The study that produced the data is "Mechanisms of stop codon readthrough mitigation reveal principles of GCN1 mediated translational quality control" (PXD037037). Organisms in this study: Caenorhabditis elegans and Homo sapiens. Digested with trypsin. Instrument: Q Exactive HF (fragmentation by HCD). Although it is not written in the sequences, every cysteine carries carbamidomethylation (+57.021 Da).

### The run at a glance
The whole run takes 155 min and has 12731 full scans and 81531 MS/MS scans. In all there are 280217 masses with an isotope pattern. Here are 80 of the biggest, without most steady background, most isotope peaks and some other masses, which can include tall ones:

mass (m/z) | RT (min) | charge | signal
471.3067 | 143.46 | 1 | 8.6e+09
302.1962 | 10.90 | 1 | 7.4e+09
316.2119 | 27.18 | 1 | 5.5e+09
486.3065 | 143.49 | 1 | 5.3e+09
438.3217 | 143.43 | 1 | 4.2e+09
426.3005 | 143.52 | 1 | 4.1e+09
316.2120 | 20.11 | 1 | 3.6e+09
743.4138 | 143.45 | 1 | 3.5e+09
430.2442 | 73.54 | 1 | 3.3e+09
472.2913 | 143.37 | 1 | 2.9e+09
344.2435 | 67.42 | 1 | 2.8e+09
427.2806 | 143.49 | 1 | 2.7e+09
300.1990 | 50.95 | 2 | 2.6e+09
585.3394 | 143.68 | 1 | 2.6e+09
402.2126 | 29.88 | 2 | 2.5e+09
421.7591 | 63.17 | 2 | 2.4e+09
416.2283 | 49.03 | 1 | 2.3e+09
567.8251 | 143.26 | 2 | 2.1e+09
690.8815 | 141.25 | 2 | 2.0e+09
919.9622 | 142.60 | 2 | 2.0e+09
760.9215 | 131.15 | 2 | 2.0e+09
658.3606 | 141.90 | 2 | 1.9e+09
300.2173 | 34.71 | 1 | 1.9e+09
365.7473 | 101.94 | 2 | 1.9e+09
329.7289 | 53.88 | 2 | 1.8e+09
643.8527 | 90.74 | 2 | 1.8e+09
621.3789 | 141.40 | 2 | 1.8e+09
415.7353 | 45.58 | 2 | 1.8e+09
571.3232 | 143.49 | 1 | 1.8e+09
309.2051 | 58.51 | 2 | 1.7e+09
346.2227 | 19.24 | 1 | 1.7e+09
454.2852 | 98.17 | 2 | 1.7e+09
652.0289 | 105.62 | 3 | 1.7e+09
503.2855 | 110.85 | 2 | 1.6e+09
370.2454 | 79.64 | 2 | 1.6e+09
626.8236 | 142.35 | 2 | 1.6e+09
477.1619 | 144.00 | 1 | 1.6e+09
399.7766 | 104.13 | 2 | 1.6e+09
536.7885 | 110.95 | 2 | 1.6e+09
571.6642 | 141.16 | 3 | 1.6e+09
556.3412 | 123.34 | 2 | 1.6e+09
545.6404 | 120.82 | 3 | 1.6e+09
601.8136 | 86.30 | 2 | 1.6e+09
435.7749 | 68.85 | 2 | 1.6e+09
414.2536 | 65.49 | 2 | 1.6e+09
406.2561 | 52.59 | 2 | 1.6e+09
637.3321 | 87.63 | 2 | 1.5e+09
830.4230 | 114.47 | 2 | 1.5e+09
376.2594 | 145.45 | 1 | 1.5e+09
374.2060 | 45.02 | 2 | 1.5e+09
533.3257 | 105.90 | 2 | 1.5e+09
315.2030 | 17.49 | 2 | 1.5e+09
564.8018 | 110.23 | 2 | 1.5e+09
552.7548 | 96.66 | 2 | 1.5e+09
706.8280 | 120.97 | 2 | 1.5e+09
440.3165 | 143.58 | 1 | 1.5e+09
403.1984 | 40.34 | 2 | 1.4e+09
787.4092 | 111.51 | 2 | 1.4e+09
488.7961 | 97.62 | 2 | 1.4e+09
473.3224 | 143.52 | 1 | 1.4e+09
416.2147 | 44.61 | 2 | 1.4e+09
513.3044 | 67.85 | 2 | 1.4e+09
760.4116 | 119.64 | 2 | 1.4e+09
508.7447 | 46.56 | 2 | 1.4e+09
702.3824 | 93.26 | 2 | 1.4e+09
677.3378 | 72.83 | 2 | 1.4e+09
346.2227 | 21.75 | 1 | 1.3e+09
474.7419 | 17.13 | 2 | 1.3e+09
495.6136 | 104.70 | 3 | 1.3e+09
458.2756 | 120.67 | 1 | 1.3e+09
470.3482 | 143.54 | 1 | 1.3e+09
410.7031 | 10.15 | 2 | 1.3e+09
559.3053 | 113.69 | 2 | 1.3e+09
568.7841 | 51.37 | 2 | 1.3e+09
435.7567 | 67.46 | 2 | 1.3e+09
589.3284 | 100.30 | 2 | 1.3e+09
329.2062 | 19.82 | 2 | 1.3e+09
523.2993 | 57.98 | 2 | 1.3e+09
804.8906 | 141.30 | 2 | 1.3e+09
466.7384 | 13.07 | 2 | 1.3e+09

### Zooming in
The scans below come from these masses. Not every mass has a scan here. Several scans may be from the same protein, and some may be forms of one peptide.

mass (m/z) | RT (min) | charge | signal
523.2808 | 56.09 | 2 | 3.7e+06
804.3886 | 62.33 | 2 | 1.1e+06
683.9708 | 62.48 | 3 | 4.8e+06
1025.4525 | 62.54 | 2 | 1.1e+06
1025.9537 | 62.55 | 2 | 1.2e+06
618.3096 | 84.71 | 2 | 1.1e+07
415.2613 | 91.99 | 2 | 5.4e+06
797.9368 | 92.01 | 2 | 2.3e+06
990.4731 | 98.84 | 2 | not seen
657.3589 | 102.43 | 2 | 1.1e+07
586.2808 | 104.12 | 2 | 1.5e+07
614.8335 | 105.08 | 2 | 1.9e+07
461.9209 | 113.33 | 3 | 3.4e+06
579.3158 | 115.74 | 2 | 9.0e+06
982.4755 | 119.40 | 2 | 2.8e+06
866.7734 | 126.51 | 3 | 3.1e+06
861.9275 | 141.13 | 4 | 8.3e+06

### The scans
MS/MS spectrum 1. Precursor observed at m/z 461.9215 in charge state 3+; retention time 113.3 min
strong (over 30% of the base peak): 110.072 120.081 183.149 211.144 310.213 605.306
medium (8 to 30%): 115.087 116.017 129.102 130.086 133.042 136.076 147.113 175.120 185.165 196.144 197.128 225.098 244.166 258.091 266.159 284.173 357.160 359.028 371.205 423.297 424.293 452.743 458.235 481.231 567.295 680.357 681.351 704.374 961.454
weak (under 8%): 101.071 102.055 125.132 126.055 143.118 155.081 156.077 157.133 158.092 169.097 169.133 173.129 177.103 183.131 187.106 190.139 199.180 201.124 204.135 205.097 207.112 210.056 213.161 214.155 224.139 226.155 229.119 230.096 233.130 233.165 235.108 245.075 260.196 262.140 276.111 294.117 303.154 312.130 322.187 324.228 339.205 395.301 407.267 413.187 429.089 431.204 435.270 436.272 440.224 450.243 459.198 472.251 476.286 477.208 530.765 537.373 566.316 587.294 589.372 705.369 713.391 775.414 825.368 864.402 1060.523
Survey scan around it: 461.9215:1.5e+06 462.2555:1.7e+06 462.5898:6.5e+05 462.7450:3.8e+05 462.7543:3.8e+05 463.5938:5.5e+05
Peak identities:
y1 +K	147.113
y2 +H	284.173
y3 +S	371.205
y4 +S	458.235
y5 +F	605.306
y5(2+)	303.154
y6 +V	704.374
y7 +C	864.402
y8 +P	961.454
y8(2+)	481.231
y9 +V	1060.523
y9(2+)	530.765
b2 +IP	211.144
b3 +I	324.228
b4 +V	423.297
y1-18	129.102
y1-17	130.086
y2-18	266.159
y4-18	440.224
y5-18	587.294
a2	183.149
a4	395.301
int. VP-28	169.133
int. IV-28	185.165
int. VP	197.128
int. FS-28	207.112
int. IV	213.161
int. SH	225.098
int. PC-28	230.096
int. FS	235.108
int. PC	258.091
int. SSH-18	294.117
int. PIV	310.213
int. SSH	312.130
int. VPC	357.160
int. PIVP	407.267
int. FSSH	459.198
int. PIVPC	567.295
immonium H	110.072
immonium F	120.081
immonium C(cam)	133.042
Proposed sequence: IPIVPCVFSSHK (99%)
Protein: Putative 1-acyl-sn-glycerol-3-phosphate acyltransferase acl-1 (acl-1, Q93841)

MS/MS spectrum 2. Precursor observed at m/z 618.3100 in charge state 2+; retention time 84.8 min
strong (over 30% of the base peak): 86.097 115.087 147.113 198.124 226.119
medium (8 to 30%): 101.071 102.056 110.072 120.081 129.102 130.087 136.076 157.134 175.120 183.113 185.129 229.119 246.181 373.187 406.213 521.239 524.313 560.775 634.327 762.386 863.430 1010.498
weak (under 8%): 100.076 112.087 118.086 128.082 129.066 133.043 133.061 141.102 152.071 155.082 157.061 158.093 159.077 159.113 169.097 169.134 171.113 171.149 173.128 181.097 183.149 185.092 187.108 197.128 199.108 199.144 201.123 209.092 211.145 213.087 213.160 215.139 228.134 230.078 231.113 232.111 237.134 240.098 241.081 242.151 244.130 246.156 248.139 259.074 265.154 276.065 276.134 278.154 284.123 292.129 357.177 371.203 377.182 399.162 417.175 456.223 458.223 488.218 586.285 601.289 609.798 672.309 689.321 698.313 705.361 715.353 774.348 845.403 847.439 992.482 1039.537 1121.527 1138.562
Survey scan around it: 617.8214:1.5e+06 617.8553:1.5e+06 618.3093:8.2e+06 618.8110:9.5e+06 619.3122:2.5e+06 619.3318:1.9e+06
Peak identities:
y1 +K	147.113
y2 +V	246.181
y3 +C	406.213
y4 +D	521.239
y5 +L	634.327
y6 +A	705.361
y7 +G	762.386
y8 +T	863.430
y9 +F	1010.498
y10 +Q	1138.562
b2 +PQ	226.119
b3 +F	373.187
y1-18	129.102
y1-17	130.087
y9-18	992.482
y10-17	1121.527
y10-18(2+)	560.775
b2-17	209.092
b4-18	456.223
a2	198.124
prec-17(2+)	609.798
int. GA	129.066
int. AL-28	157.134
int. TG	159.077
int. AL	185.129
int. LD-28	201.123
int. LD	229.119
int. GAL	242.151
int. QF-28	248.139
int. DC	276.065
int. QF	276.134
int. GALD	357.177
int. QFT	377.182
int. LDCV	488.218
immonium L/I	86.097
immonium Q	101.071
immonium F	120.081
immonium C(cam)	133.043
Proposed sequence: PQFTGALDCVK (99%)
Protein: Protein dif-1 (dif-1, Q27257)

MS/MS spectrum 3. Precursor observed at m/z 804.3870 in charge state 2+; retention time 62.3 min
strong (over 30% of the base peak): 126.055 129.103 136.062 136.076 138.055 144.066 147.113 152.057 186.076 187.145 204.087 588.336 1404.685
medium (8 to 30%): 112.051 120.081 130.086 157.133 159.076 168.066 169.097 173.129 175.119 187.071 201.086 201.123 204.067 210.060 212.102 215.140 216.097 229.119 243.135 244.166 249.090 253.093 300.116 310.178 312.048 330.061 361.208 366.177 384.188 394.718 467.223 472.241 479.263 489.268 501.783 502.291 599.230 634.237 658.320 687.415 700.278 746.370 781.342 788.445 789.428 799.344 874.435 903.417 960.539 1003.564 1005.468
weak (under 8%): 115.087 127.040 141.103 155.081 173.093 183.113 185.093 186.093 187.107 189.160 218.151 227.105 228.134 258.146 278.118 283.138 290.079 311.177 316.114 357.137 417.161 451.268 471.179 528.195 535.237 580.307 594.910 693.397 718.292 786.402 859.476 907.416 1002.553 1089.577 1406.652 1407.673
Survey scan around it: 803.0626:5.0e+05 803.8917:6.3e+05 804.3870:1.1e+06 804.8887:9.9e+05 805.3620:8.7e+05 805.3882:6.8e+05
Peak identities:
y1 +K	147.113
y3 +VD	361.208
y4 +Q	489.268
y5 +V	588.336
y7 +TV	788.445
y9 +TA	960.539
y10 +E	1089.577
b2 +DA	187.071
b3 +E	316.114
b7	718.292
y1-18	129.103
y1-17	130.086
y4-17	472.241
b5-18	528.195
b6-18	599.230
b7-18	700.278
b8-18	799.344
a2	159.076
HexNAc fragment	138.055
HexNAc fragment	144.066
HexNAc-2H2O	168.066
HexNAc-H2O	186.076
HexNAc	204.087
Y0	1404.685
int. TA-18	155.081
int. TA	173.093
int. TV-28	173.129
int. TV-18	183.113
int. AE	201.086
int. TV	201.123
int. VQ	228.134
Proposed sequence: DAEETATVVQVDK + O-linked sugar of composition HexNAc1 (+203.079 Da) (site open) (90%)
Protein: Protein kinase domain-containing protein (kin-36, O44561)

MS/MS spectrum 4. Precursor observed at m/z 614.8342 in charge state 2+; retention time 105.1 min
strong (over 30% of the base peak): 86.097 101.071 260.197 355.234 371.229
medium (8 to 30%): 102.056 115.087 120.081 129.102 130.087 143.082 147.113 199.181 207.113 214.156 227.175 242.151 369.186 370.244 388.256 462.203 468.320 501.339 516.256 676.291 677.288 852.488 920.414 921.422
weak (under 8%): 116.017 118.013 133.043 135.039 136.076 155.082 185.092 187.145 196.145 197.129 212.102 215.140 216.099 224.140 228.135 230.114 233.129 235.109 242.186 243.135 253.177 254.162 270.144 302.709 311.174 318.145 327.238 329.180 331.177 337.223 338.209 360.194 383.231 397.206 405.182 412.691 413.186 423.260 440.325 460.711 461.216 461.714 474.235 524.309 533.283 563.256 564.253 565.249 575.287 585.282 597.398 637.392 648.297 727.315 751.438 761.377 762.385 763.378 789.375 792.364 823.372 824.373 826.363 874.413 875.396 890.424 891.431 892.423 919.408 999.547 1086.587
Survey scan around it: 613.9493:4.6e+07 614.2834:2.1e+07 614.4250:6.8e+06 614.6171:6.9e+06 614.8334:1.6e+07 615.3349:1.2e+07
Peak identities:
y1 +K	147.113
y2 +I	260.197
y3 +Y	423.260
y4 +T	524.309
y5 +L	637.392
y6 +N	751.438
y7 +T	852.488
y8 +F	999.547
y9 +S	1086.587
b2 +AA	143.082
b3 +S	230.114
y1-18	129.102
y1-17	130.087
y2-18	242.186
b3-18	212.102
b8-17	789.375
a2	115.087
int. TNL-18	311.174
int. TNL	329.180
immonium L/I	86.097
immonium F	120.081
immonium Y	136.076
Proposed sequence: AASFTNLTYIK (99%)
Protein: Uncharacterized protein (C46G7.2, O02141)

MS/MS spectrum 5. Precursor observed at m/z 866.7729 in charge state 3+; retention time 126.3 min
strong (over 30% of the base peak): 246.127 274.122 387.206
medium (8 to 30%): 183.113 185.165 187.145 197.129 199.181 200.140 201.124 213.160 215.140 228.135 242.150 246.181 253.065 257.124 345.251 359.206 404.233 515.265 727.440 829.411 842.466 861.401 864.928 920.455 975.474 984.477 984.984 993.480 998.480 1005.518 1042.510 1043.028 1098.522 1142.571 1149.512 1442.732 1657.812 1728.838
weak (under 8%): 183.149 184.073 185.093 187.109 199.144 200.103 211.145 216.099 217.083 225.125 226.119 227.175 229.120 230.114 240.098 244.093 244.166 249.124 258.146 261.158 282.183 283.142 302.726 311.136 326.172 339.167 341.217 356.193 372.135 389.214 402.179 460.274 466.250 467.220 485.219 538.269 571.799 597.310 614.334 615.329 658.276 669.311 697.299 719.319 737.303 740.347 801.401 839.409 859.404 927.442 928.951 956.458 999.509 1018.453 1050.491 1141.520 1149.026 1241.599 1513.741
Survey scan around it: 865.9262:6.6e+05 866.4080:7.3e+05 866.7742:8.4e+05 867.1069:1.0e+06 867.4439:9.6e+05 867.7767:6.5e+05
Peak identities:
y2 +VK	246.181
y3 +V	345.251
y4 +D	460.274
y7 +GPL	727.440
y8 +D	842.466
y9 +Y	1005.518
y10 +H	1142.571
y10(2+)	571.799
y14	1442.732
y15 +A	1513.741
y17 +GS	1657.812
y17(2+)	829.411
y18 +A	1728.838
y18(2+)	864.928
y19(2+) +Q	928.951
y21(2+) +VQ	1042.510
b2 +CL	274.122
b3 +L	387.206
b4 +Q	515.265
b5 +V	614.334
y19-17(2+)	920.455
y20-17(2+)	984.477
b5-17	597.310
b18-18(2+)	927.442
a2	246.127
a3	359.206
int. PL-28	183.149
int. VV	199.144
int. LL-28	199.181
int. QA	200.103
int. QV-28	200.140
int. LD-28	201.124
int. PL	211.145
int. AGS	216.099
int. LL	227.175
int. QV	228.135
int. LD	229.120
int. LQ	242.150
int. QQ	257.124
int. PLD	326.172
int. LQV	341.217
int. QVQ	356.193
y20-17(2+) 13C	984.984
Proposed sequence: CLLQVQQAGSAGSGVHYDGPLDVVK (99%)
Protein: Protein dif-1 (dif-1, Q27257)

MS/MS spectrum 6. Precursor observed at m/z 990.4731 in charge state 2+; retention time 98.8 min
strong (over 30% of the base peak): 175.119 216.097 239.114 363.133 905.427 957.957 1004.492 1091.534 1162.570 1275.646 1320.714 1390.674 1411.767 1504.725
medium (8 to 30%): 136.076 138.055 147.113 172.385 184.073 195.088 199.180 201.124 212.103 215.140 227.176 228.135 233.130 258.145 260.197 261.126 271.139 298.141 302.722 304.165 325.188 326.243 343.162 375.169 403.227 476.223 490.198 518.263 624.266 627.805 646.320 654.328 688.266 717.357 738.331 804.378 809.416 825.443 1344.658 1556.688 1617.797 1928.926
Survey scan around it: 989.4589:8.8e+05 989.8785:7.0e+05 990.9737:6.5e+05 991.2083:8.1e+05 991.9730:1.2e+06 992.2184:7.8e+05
Peak identities:
y1 +R	175.119
y2 +E	304.165
y3 +V	403.227
y4 +D	518.263
y5 +Q	646.320
y6 +A	717.357
y7 +S	804.378
y8 +T	905.427
y9 +V	1004.492
y10 +S	1091.534
y11 +A	1162.570
y12 +L	1275.646
y13 +D	1390.674
y14 +N	1504.725
y15 +L	1617.797
y15(2+)	809.416
b2 +SQ	216.097
b3 +M[Oxidation]	363.133
b4 +L	476.223
b6-17	688.266
int. VT	201.124
int. LN	228.135
int. M[Oxidation]L-28	233.130
int. ASV	258.145
int. M[Oxidation]L	261.126
int. LND	343.162
int. M[Oxidation]LN	375.169
int. M[Oxidation]LND	490.198
Proposed sequence: SQM[Oxidation]LNDLASVTSAQDVER (99%)
Protein: UDP-glucose 6-dehydrogenase (sqv-4, Q19905)

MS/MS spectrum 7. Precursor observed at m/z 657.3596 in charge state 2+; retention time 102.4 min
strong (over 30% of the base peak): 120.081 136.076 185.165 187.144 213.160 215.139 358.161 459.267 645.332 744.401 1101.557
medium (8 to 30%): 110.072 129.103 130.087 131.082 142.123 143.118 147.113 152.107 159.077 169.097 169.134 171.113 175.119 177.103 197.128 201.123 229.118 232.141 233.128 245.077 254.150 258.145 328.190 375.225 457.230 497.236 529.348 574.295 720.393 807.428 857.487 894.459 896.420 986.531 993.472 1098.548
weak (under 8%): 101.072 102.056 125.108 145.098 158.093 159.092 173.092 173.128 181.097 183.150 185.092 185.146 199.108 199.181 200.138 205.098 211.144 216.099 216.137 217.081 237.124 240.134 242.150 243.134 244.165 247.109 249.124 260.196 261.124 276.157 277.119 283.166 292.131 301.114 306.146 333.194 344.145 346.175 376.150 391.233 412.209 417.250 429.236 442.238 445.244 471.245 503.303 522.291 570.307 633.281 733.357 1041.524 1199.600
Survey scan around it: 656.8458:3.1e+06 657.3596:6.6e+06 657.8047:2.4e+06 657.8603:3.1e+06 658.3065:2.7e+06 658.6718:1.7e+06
Peak identities:
y1 +R	175.119
y2 +G	232.141
y4 +NI	459.267
y5 +D	574.295
y6 +A	645.332
y7 +V	744.401
y8 +L	857.487
y9 +E	986.531
y10 +D	1101.557
b2 +VI	213.160
b3 +D	328.190
b4 +E	457.230
y1-17	158.093
y4-17	442.238
a2	185.165
a4	429.236
int. ADN	301.114
int. IDE	358.161
int. IDEL	471.245
immonium E	102.056
Proposed sequence: VIDELVADNIGR (99%)
Protein: NEPrilysin metallopeptidase family (nep-23, Q9U2T1)

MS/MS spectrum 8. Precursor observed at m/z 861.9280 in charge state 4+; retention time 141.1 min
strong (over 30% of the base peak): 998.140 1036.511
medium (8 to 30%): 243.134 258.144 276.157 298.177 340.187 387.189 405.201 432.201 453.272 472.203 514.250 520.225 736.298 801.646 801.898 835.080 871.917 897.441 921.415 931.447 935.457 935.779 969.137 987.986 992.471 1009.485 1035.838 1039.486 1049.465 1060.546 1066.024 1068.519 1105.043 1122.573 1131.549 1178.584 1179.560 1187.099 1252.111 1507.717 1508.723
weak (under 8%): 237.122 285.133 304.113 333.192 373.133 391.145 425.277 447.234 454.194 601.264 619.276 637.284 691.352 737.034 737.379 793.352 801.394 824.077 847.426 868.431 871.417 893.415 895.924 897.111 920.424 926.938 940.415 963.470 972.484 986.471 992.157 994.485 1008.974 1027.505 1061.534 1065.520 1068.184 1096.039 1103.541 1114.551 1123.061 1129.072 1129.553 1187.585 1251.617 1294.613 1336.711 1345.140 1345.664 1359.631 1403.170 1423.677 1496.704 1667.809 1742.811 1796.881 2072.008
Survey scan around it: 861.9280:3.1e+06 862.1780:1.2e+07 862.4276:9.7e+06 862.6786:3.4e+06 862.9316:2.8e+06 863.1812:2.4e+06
Peak identities:
y2 +EK	276.157
y3 +E	405.201
y4 +D	520.225
y6 +SE	736.298
y8 +AL	920.424
y9 +E	1049.465
y16(2+)	895.924
y17(2+) +A	931.447
y18(2+) +I	987.986
y19 +P	2072.008
y19(2+)	1036.511
y19(3+)	691.352
y20(2+) +H	1105.043
y20(3+)	737.034
y21(2+) +F	1178.584
y22(2+) +F	1252.111
y22(3+)	835.080
y24(2+) +SV	1345.140
y24(3+)	897.111
y25(3+) +D	935.457
y26(3+) +T	969.137
y27(2+) +S	1496.704
y27(3+)	998.140
y28(3+) +I	1035.838
y29(3+) +P	1068.184
y29(4+)	801.394
b2 +LE	243.134
b3 +P	340.187
b4 +I	453.272
y2-18	258.144
y3-18	387.189
y19-18(2+)	1027.505
y20-18(2+)	1096.039
a4	425.277
int. FH	285.133
int. PIS	298.177
int. STD	304.113
int. STDS	391.145
int. FFH	432.201
int. PISTD	514.250
y29(4+) 13C	801.646
y29(4+) 13C2	801.898
y24(3+) 13C	897.441
y29(3+) 13C	1068.519
Proposed sequence: LEPISTDSVFFHPIAATIGRQDEALSEDEEK (99%)
Protein: DOMON domain-containing protein (CELE_R09F10.8, Q23031)

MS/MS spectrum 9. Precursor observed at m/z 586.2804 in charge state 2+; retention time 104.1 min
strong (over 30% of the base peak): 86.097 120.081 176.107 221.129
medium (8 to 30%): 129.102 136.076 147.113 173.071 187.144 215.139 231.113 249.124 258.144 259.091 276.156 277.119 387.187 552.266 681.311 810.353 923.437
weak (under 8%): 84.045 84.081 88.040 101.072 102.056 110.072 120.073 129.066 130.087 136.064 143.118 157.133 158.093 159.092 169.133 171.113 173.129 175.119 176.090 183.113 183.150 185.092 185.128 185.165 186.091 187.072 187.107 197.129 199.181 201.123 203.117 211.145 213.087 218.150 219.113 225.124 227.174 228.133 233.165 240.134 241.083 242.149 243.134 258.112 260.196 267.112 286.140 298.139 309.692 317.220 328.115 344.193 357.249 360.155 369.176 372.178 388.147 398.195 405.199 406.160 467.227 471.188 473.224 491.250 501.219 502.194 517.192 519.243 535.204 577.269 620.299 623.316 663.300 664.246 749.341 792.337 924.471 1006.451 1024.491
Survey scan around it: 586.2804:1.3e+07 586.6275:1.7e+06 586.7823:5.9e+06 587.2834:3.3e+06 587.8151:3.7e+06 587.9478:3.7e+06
Peak identities:
y1 +K	147.113
y2 +E	276.156
y3 +E	405.199
y4 +F	552.266
y5 +E	681.311
y6 +E	810.353
y7 +I	923.437
y8 +T	1024.491
b2 +FT	249.124
b4 +IE	491.250
b5 +E	620.299
y1-18	129.102
y1-17	130.087
y2-18	258.144
y3-18	387.187
y5-18	663.300
y6-18	792.337
b2-18	231.113
a2	221.129
int. TI-28	187.144
int. TI-18	197.129
int. TI	215.139
int. IE-18	225.124
int. EE-18	241.083
int. IE	243.134
int. EE	259.091
int. EF	277.119
int. IEE	372.178
int. EEF	406.160
int. TIEE	473.224
int. IEEF	519.243
int. EEFE	535.204
immonium E-18	84.045
immonium K-17	84.081
immonium L/I	86.097
immonium E	102.056
immonium F	120.081
Proposed sequence: FTIEEFEEK (99%)
Protein: DOMON domain-containing protein (CELE_R09F10.8, Q23031)

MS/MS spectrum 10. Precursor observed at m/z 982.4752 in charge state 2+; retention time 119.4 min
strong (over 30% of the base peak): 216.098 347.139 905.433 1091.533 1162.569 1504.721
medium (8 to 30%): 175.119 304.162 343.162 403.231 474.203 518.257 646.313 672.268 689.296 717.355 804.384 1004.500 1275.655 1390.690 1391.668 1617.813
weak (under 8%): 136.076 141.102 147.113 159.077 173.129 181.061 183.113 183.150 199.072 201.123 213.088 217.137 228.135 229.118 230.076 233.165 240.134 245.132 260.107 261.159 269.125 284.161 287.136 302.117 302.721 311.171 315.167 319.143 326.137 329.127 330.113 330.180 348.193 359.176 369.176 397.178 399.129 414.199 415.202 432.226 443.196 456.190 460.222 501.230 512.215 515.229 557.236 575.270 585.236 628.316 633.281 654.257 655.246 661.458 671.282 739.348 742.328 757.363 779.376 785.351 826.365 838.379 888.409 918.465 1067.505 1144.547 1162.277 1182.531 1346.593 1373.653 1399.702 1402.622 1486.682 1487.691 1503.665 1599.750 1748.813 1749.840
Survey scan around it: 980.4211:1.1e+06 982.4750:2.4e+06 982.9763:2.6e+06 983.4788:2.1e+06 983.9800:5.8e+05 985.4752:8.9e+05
Compared with scan 6, this peptide measures about 16.00 Da lighter. Recurring here: scan 6's y8, y9, y10, y11, y12, y13, y14 and y15. Moved by the same mass: that scan's b3 to 347.139, b4 to 460.222.
Peak identities:
y1 +R	175.119
y2 +E	304.162
y3 +V	403.231
y4 +D	518.257
y5 +Q	646.313
y6 +A	717.355
y7 +S	804.384
y8 +T	905.433
y9 +V	1004.500
y10 +S	1091.533
y11 +A	1162.569
y12 +L	1275.655
y13 +D	1390.690
y14 +N	1504.721
y15 +L	1617.813
b2 +SQ	216.098
b3 +M	347.139
b4 +L	460.222
b6 +ND	689.296
y2-17	287.136
y4-17	501.230
y8-17	888.409
y13-17	1373.653
y14-17	1487.691
b2-17	199.072
b3-18	329.127
b3-17	330.113
b4-17	443.196
b5-17	557.236
b6-18	671.282
b6-17	672.268
b7-17	785.351
a3	319.143
a4	432.226
int. AS	159.077
int. VT-28	173.129
int. VT-18	183.113
int. VT	201.123
int. ML-28	217.137
int. LN	228.135
int. DL	229.118
int. ND	230.076
int. ML	245.132
int. QM	260.107
int. LND	343.162
int. MLN	359.176
int. NDLA	414.199
int. MLND	474.203
Proposed sequence: SQMLNDLASVTSAQDVER (99%)
Protein: UDP-glucose 6-dehydrogenase (sqv-4, Q19905)

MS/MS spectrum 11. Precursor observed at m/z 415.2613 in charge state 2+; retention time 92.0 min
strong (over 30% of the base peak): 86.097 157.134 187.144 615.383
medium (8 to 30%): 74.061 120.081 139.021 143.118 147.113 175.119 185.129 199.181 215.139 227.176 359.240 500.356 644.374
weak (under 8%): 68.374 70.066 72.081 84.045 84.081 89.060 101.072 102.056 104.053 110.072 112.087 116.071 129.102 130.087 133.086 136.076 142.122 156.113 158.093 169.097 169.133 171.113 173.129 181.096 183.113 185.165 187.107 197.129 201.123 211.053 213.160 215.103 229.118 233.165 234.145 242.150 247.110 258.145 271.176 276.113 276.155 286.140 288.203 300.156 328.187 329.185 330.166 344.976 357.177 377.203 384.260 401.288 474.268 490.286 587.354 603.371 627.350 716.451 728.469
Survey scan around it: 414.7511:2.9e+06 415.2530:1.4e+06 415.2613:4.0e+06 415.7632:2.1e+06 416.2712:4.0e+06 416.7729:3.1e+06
Peak identities:
y1 +R	175.119
y2 +L	288.203
y3 +L	401.288
y4 +V	500.356
y5 +D	615.383
y6 +L	728.469
b2 +TL	215.139
b3 +D	330.166
y1-17	158.093
y2-17	271.176
y3-17	384.260
b2-18	197.129
a1	74.061
a2	187.144
int. VL-28	185.165
int. DV-28	187.107
int. LL-28	199.181
int. LD-28	201.123
int. VL	213.160
int. DV	215.103
int. LL	227.176
int. LD	229.118
int. LDV	328.187
immonium V	72.081
immonium L/I	86.097
immonium R-17	112.087
Proposed sequence: TLDVLLR (99%)
Protein: BTB and MATH domain-containing protein 41 (bath-41, P41886)

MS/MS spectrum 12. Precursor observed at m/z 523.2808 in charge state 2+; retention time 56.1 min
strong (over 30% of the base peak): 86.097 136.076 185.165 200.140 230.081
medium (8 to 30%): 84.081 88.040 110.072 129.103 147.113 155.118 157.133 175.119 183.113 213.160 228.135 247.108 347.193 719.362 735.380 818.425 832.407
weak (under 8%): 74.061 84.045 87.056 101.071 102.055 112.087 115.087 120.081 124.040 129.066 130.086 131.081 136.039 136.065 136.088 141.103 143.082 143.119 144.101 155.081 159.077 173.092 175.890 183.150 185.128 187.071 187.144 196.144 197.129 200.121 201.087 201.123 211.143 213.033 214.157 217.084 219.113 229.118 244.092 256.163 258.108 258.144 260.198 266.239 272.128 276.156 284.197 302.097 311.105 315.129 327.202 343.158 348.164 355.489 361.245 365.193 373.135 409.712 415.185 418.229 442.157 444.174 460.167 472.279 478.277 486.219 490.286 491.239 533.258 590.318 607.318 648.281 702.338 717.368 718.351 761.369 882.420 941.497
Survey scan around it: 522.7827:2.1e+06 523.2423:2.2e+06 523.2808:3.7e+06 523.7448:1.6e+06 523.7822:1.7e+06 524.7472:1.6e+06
Peak identities:
y1 +K	147.113
y2 +L	260.198
y3 +T	361.245
y4 +E	490.286
y6 +ND	719.362
y7 +V	818.425
y7(2+)	409.712
b2 +NL	228.135
b3 +V	327.202
y1-18	129.103
y1-17	130.086
y4-18	472.279
y6-17	702.338
b8-17	882.420
a1	87.056
a2	200.140
int. NDET	460.167
immonium T	74.061
immonium E-18	84.045
immonium K-17	84.081
immonium L/I	86.097
immonium D	88.040
immonium E	102.055
Proposed sequence: NLVNDETLK (98%)
Protein: Protein kinase domain-containing protein (kin-36, O44561)

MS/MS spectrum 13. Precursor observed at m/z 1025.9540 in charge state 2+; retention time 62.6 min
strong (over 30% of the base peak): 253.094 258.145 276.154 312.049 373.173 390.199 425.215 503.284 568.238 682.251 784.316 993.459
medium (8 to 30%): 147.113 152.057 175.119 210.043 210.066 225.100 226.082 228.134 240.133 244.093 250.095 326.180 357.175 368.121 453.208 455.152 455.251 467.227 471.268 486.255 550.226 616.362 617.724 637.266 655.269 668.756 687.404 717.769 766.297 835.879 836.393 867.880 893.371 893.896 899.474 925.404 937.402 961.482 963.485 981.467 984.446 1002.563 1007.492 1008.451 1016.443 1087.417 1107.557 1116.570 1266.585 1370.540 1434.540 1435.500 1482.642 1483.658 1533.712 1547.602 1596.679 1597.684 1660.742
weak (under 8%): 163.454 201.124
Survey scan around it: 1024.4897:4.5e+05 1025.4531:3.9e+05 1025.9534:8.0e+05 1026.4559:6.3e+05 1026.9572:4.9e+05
Peak identities:
y1 +K	147.113
y2 +E	276.154
y3 +N	390.199
y4 +L	503.284
y5 +I	616.362
y6 +A	687.404
y8 +M[Oxidation]E	963.485
y11 +STD	1266.585
y13 +SE	1482.642
y14 +D	1597.684
y15(2+) +H	867.880
y16(2+) +D	925.404
b2 +LS	201.124
b4 +DH	453.208
b5 +D	568.238
b6 +S	655.269
b7 +E	784.316
b10 +STD	1087.417
b11(2+) +M[Oxidation]	617.724
b12(2+) +E	682.251
b13 +A	1434.540
b13(2+)	717.769
b14 +I	1547.602
y2-18	258.145
y3-17	373.173
y4-17	486.255
y15-64(2+)	835.879
b5-18	550.226
b6-18	637.266
b7-18	766.297
b13-64	1370.540
a4	425.215
prec-18(2+)	1016.443
int. DH-28	225.100
int. NE-18	226.082
int. LN	228.134
int. NE	244.093
int. DH	253.094
int. LNE	357.175
int. DHD	368.121
int. SDHD	455.152
Proposed sequence: LSDHDSESTDM[Oxidation]EAILNEK with an M+1 precursor (99%)
Protein: DOMON domain-containing protein (CELE_R09F10.8, Q23031)

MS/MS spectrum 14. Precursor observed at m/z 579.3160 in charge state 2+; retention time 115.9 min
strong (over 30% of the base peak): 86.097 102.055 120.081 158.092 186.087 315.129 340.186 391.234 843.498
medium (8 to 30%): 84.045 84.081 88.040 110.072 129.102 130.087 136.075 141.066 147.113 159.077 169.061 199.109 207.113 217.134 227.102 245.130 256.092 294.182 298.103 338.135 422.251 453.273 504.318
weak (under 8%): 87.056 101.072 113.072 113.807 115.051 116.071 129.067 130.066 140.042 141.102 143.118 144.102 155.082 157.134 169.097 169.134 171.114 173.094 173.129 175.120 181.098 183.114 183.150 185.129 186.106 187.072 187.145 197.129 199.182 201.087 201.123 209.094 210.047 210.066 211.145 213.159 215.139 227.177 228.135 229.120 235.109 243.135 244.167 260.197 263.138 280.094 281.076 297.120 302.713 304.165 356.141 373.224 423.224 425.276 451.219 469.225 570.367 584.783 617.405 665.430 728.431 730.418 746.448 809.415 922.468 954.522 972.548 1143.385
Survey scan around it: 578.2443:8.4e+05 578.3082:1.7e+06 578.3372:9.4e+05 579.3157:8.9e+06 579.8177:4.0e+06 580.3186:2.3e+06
Peak identities:
y1 +K	147.113
y2 +F	294.182
y3 +P	391.234
y4 +L	504.318
y5 +L	617.405
y6 +E	746.448
y7 +P	843.498
y7(2+)	422.251
y8 +E	972.548
b2 +NA	186.087
b3 +E	315.129
y1-18	129.102
y1-17	130.087
y3-18	373.224
y6-18	728.431
y8-18	954.522
b2-17	169.061
b3-18	297.120
b3-17	298.103
a1	87.056
a2	158.092
int. AE-28	173.094
int. LP-28	183.150
int. EP-28	199.109
int. LL-28	199.182
int. AE	201.087
int. EP-18	209.094
int. LP	211.145
int. EL-28	215.139
int. PF-28	217.134
int. EP	227.102
int. LL	227.177
int. EL	243.135
int. PF	245.130
int. PEL	340.186
int. PELL	453.273
immonium E-18	84.045
immonium K-17	84.081
immonium L/I	86.097
immonium E	102.055
immonium F	120.081
Proposed sequence: NAEPELLPFK (99%)
Protein: Putative 1-acyl-sn-glycerol-3-phosphate acyltransferase acl-1 (acl-1, Q93841)

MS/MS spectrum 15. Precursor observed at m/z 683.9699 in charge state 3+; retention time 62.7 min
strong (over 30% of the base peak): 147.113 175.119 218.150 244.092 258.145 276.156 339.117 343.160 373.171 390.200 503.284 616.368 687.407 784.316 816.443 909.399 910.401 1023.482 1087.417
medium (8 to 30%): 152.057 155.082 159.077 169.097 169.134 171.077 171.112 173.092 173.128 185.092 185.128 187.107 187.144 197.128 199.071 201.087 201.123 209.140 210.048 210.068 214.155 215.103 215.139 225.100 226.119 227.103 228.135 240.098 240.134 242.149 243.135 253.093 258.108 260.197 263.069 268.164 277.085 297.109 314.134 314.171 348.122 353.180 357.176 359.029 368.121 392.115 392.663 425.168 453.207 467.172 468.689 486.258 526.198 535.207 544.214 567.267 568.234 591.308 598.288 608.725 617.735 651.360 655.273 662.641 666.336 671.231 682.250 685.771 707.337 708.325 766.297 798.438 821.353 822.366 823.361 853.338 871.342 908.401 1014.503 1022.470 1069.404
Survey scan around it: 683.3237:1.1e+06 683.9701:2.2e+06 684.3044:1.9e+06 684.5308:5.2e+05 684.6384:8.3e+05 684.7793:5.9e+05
Peak identities:
y1 +K	147.113
y2 +E	276.156
y3 +N	390.200
y4 +L	503.284
y5 +I	616.368
y6 +A	687.407
y7 +E	816.443
b2 +LS	201.123
b4 +DH	453.207
b5 +D	568.234
b6 +S	655.273
b7 +E	784.316
b7(2+)	392.663
b8 +S	871.342
b10 +TD	1087.417
b10(2+)	544.214
b11(2+) +M[Oxidation]	617.735
b12(2+) +E	682.250
y2-18	258.145
y3-17	373.171
y4-17	486.258
y4-18(2+)	243.135
y7-18	798.438
b7-18	766.297
b8-18	853.338
b10-18	1069.404
b10-18(2+)	535.207
b11-18(2+)	608.725
a2	173.128
prec-64(3+)	662.641
int. EAI	314.171
int. M[Oxidation]EA	348.122
int. LNE	357.176
int. DHD	368.121
int. DM[Oxidation]E	392.115
Proposed sequence: LSDHDSESTDM[Oxidation]EAILNEK (99%)
Protein: DOMON domain-containing protein (CELE_R09F10.8, Q23031)

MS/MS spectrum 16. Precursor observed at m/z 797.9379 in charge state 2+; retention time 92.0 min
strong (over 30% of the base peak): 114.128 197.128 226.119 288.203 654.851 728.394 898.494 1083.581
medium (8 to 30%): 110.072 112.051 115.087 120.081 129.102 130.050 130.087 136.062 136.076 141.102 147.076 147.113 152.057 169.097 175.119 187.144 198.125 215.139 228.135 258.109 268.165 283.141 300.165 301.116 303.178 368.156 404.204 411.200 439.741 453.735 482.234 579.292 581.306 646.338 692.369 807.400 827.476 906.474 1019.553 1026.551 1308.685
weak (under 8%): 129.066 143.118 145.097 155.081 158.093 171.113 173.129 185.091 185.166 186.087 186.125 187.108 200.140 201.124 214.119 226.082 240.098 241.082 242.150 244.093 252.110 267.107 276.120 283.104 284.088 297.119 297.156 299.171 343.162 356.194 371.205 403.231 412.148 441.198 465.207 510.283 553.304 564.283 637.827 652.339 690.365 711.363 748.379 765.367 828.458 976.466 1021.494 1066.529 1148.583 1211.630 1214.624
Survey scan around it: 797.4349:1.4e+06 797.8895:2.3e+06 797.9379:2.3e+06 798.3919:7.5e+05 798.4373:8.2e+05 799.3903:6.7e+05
Peak identities:
y1 +R	175.119
y2 +I	288.203
y3 +D	403.231
y6 +PVE	728.394
y8 +AV	898.494
y9 +Q	1026.551
y10 +G	1083.581
y11 +Q	1211.630
y12 +P	1308.685
y12(2+)	654.851
y13(2+) +A	690.365
b2 +IT	215.139
y1-17	158.093
y6-17	711.363
y12-17(2+)	646.338
b2-18	197.128
b3-18	268.165
a2	187.144
int. PQG	283.141
int. APQ	297.156
int. QAV	299.171
int. GQAV	356.194
int. PQGQ	411.200
int. PVED	441.198
int. PQGQA	482.234
int. PQGQAV	581.306
Proposed sequence: ITAPQGQAVPVEDIR with an M+1 precursor (99%)
Protein: Alanine--glyoxylate aminotransferase (agxt-1, Q94055)

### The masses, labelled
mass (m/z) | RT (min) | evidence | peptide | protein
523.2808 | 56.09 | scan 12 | NLVNDETLK | kin-36
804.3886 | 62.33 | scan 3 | DAEETATVVQVDK and O-linked sugar of composition HexNAc1 (+203.079 Da), position not fixed by the fragments | kin-36
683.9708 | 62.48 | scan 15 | LSDHDSESTDM[Oxidation]EAILNEK | DOMON domain-containing protein (Q23031)
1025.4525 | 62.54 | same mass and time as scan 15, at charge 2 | LSDHDSESTDM[Oxidation]EAILNEK | DOMON domain-containing protein (Q23031)
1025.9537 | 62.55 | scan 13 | LSDHDSESTDM[Oxidation]EAILNEK with an M+1 precursor | DOMON domain-containing protein (Q23031)
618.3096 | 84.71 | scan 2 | PQFTGALDCVK | dif-1
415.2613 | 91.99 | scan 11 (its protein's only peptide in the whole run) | TLDVLLR | bath-41 (rests on one peptide)
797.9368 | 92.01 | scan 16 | ITAPQGQAVPVEDIR with an M+1 precursor | agxt-1
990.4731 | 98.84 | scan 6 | SQM[Oxidation]LNDLASVTSAQDVER | sqv-4
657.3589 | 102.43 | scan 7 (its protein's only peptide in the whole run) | VIDELVADNIGR | nep-23 (rests on one peptide)
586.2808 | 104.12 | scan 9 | FTIEEFEEK | DOMON domain-containing protein (Q23031)
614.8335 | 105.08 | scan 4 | AASFTNLTYIK | C46G7.2
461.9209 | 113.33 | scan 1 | IPIVPCVFSSHK | acl-1
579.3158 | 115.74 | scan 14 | NAEPELLPFK | acl-1
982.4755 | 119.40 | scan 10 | SQMLNDLASVTSAQDVER | sqv-4
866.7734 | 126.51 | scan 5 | CLLQVQQAGSAGSGVHYDGPLDVVK | dif-1
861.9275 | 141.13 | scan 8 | LEPISTDSVFFHPIAATIGRQDEALSEDEEK | DOMON domain-containing protein (Q23031)

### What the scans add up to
- Scans 1 and 14: 2 peptides of Putative 1-acyl-sn-glycerol-3-phosphate acyltransferase acl-1 (acl-1, Q93841). These scans cover residues 172-181 and 193-204 of its 262 residues.
- Scans 2 and 5: 2 peptides of Protein dif-1 (dif-1, Q27257). These scans cover residues 44-54 and 130-154 of its 312 residues.
- Scans 3 and 12: 2 peptides of Protein kinase domain-containing protein (kin-36, O44561). These scans cover residues 45-53 and 309-321 of its 553 residues.
- Scans 8, 9, 13 and 15: 3 peptides of DOMON domain-containing protein (CELE_R09F10.8, Q23031). These scans cover residues 159-189, 201-218 and 221-229 of its 372 residues.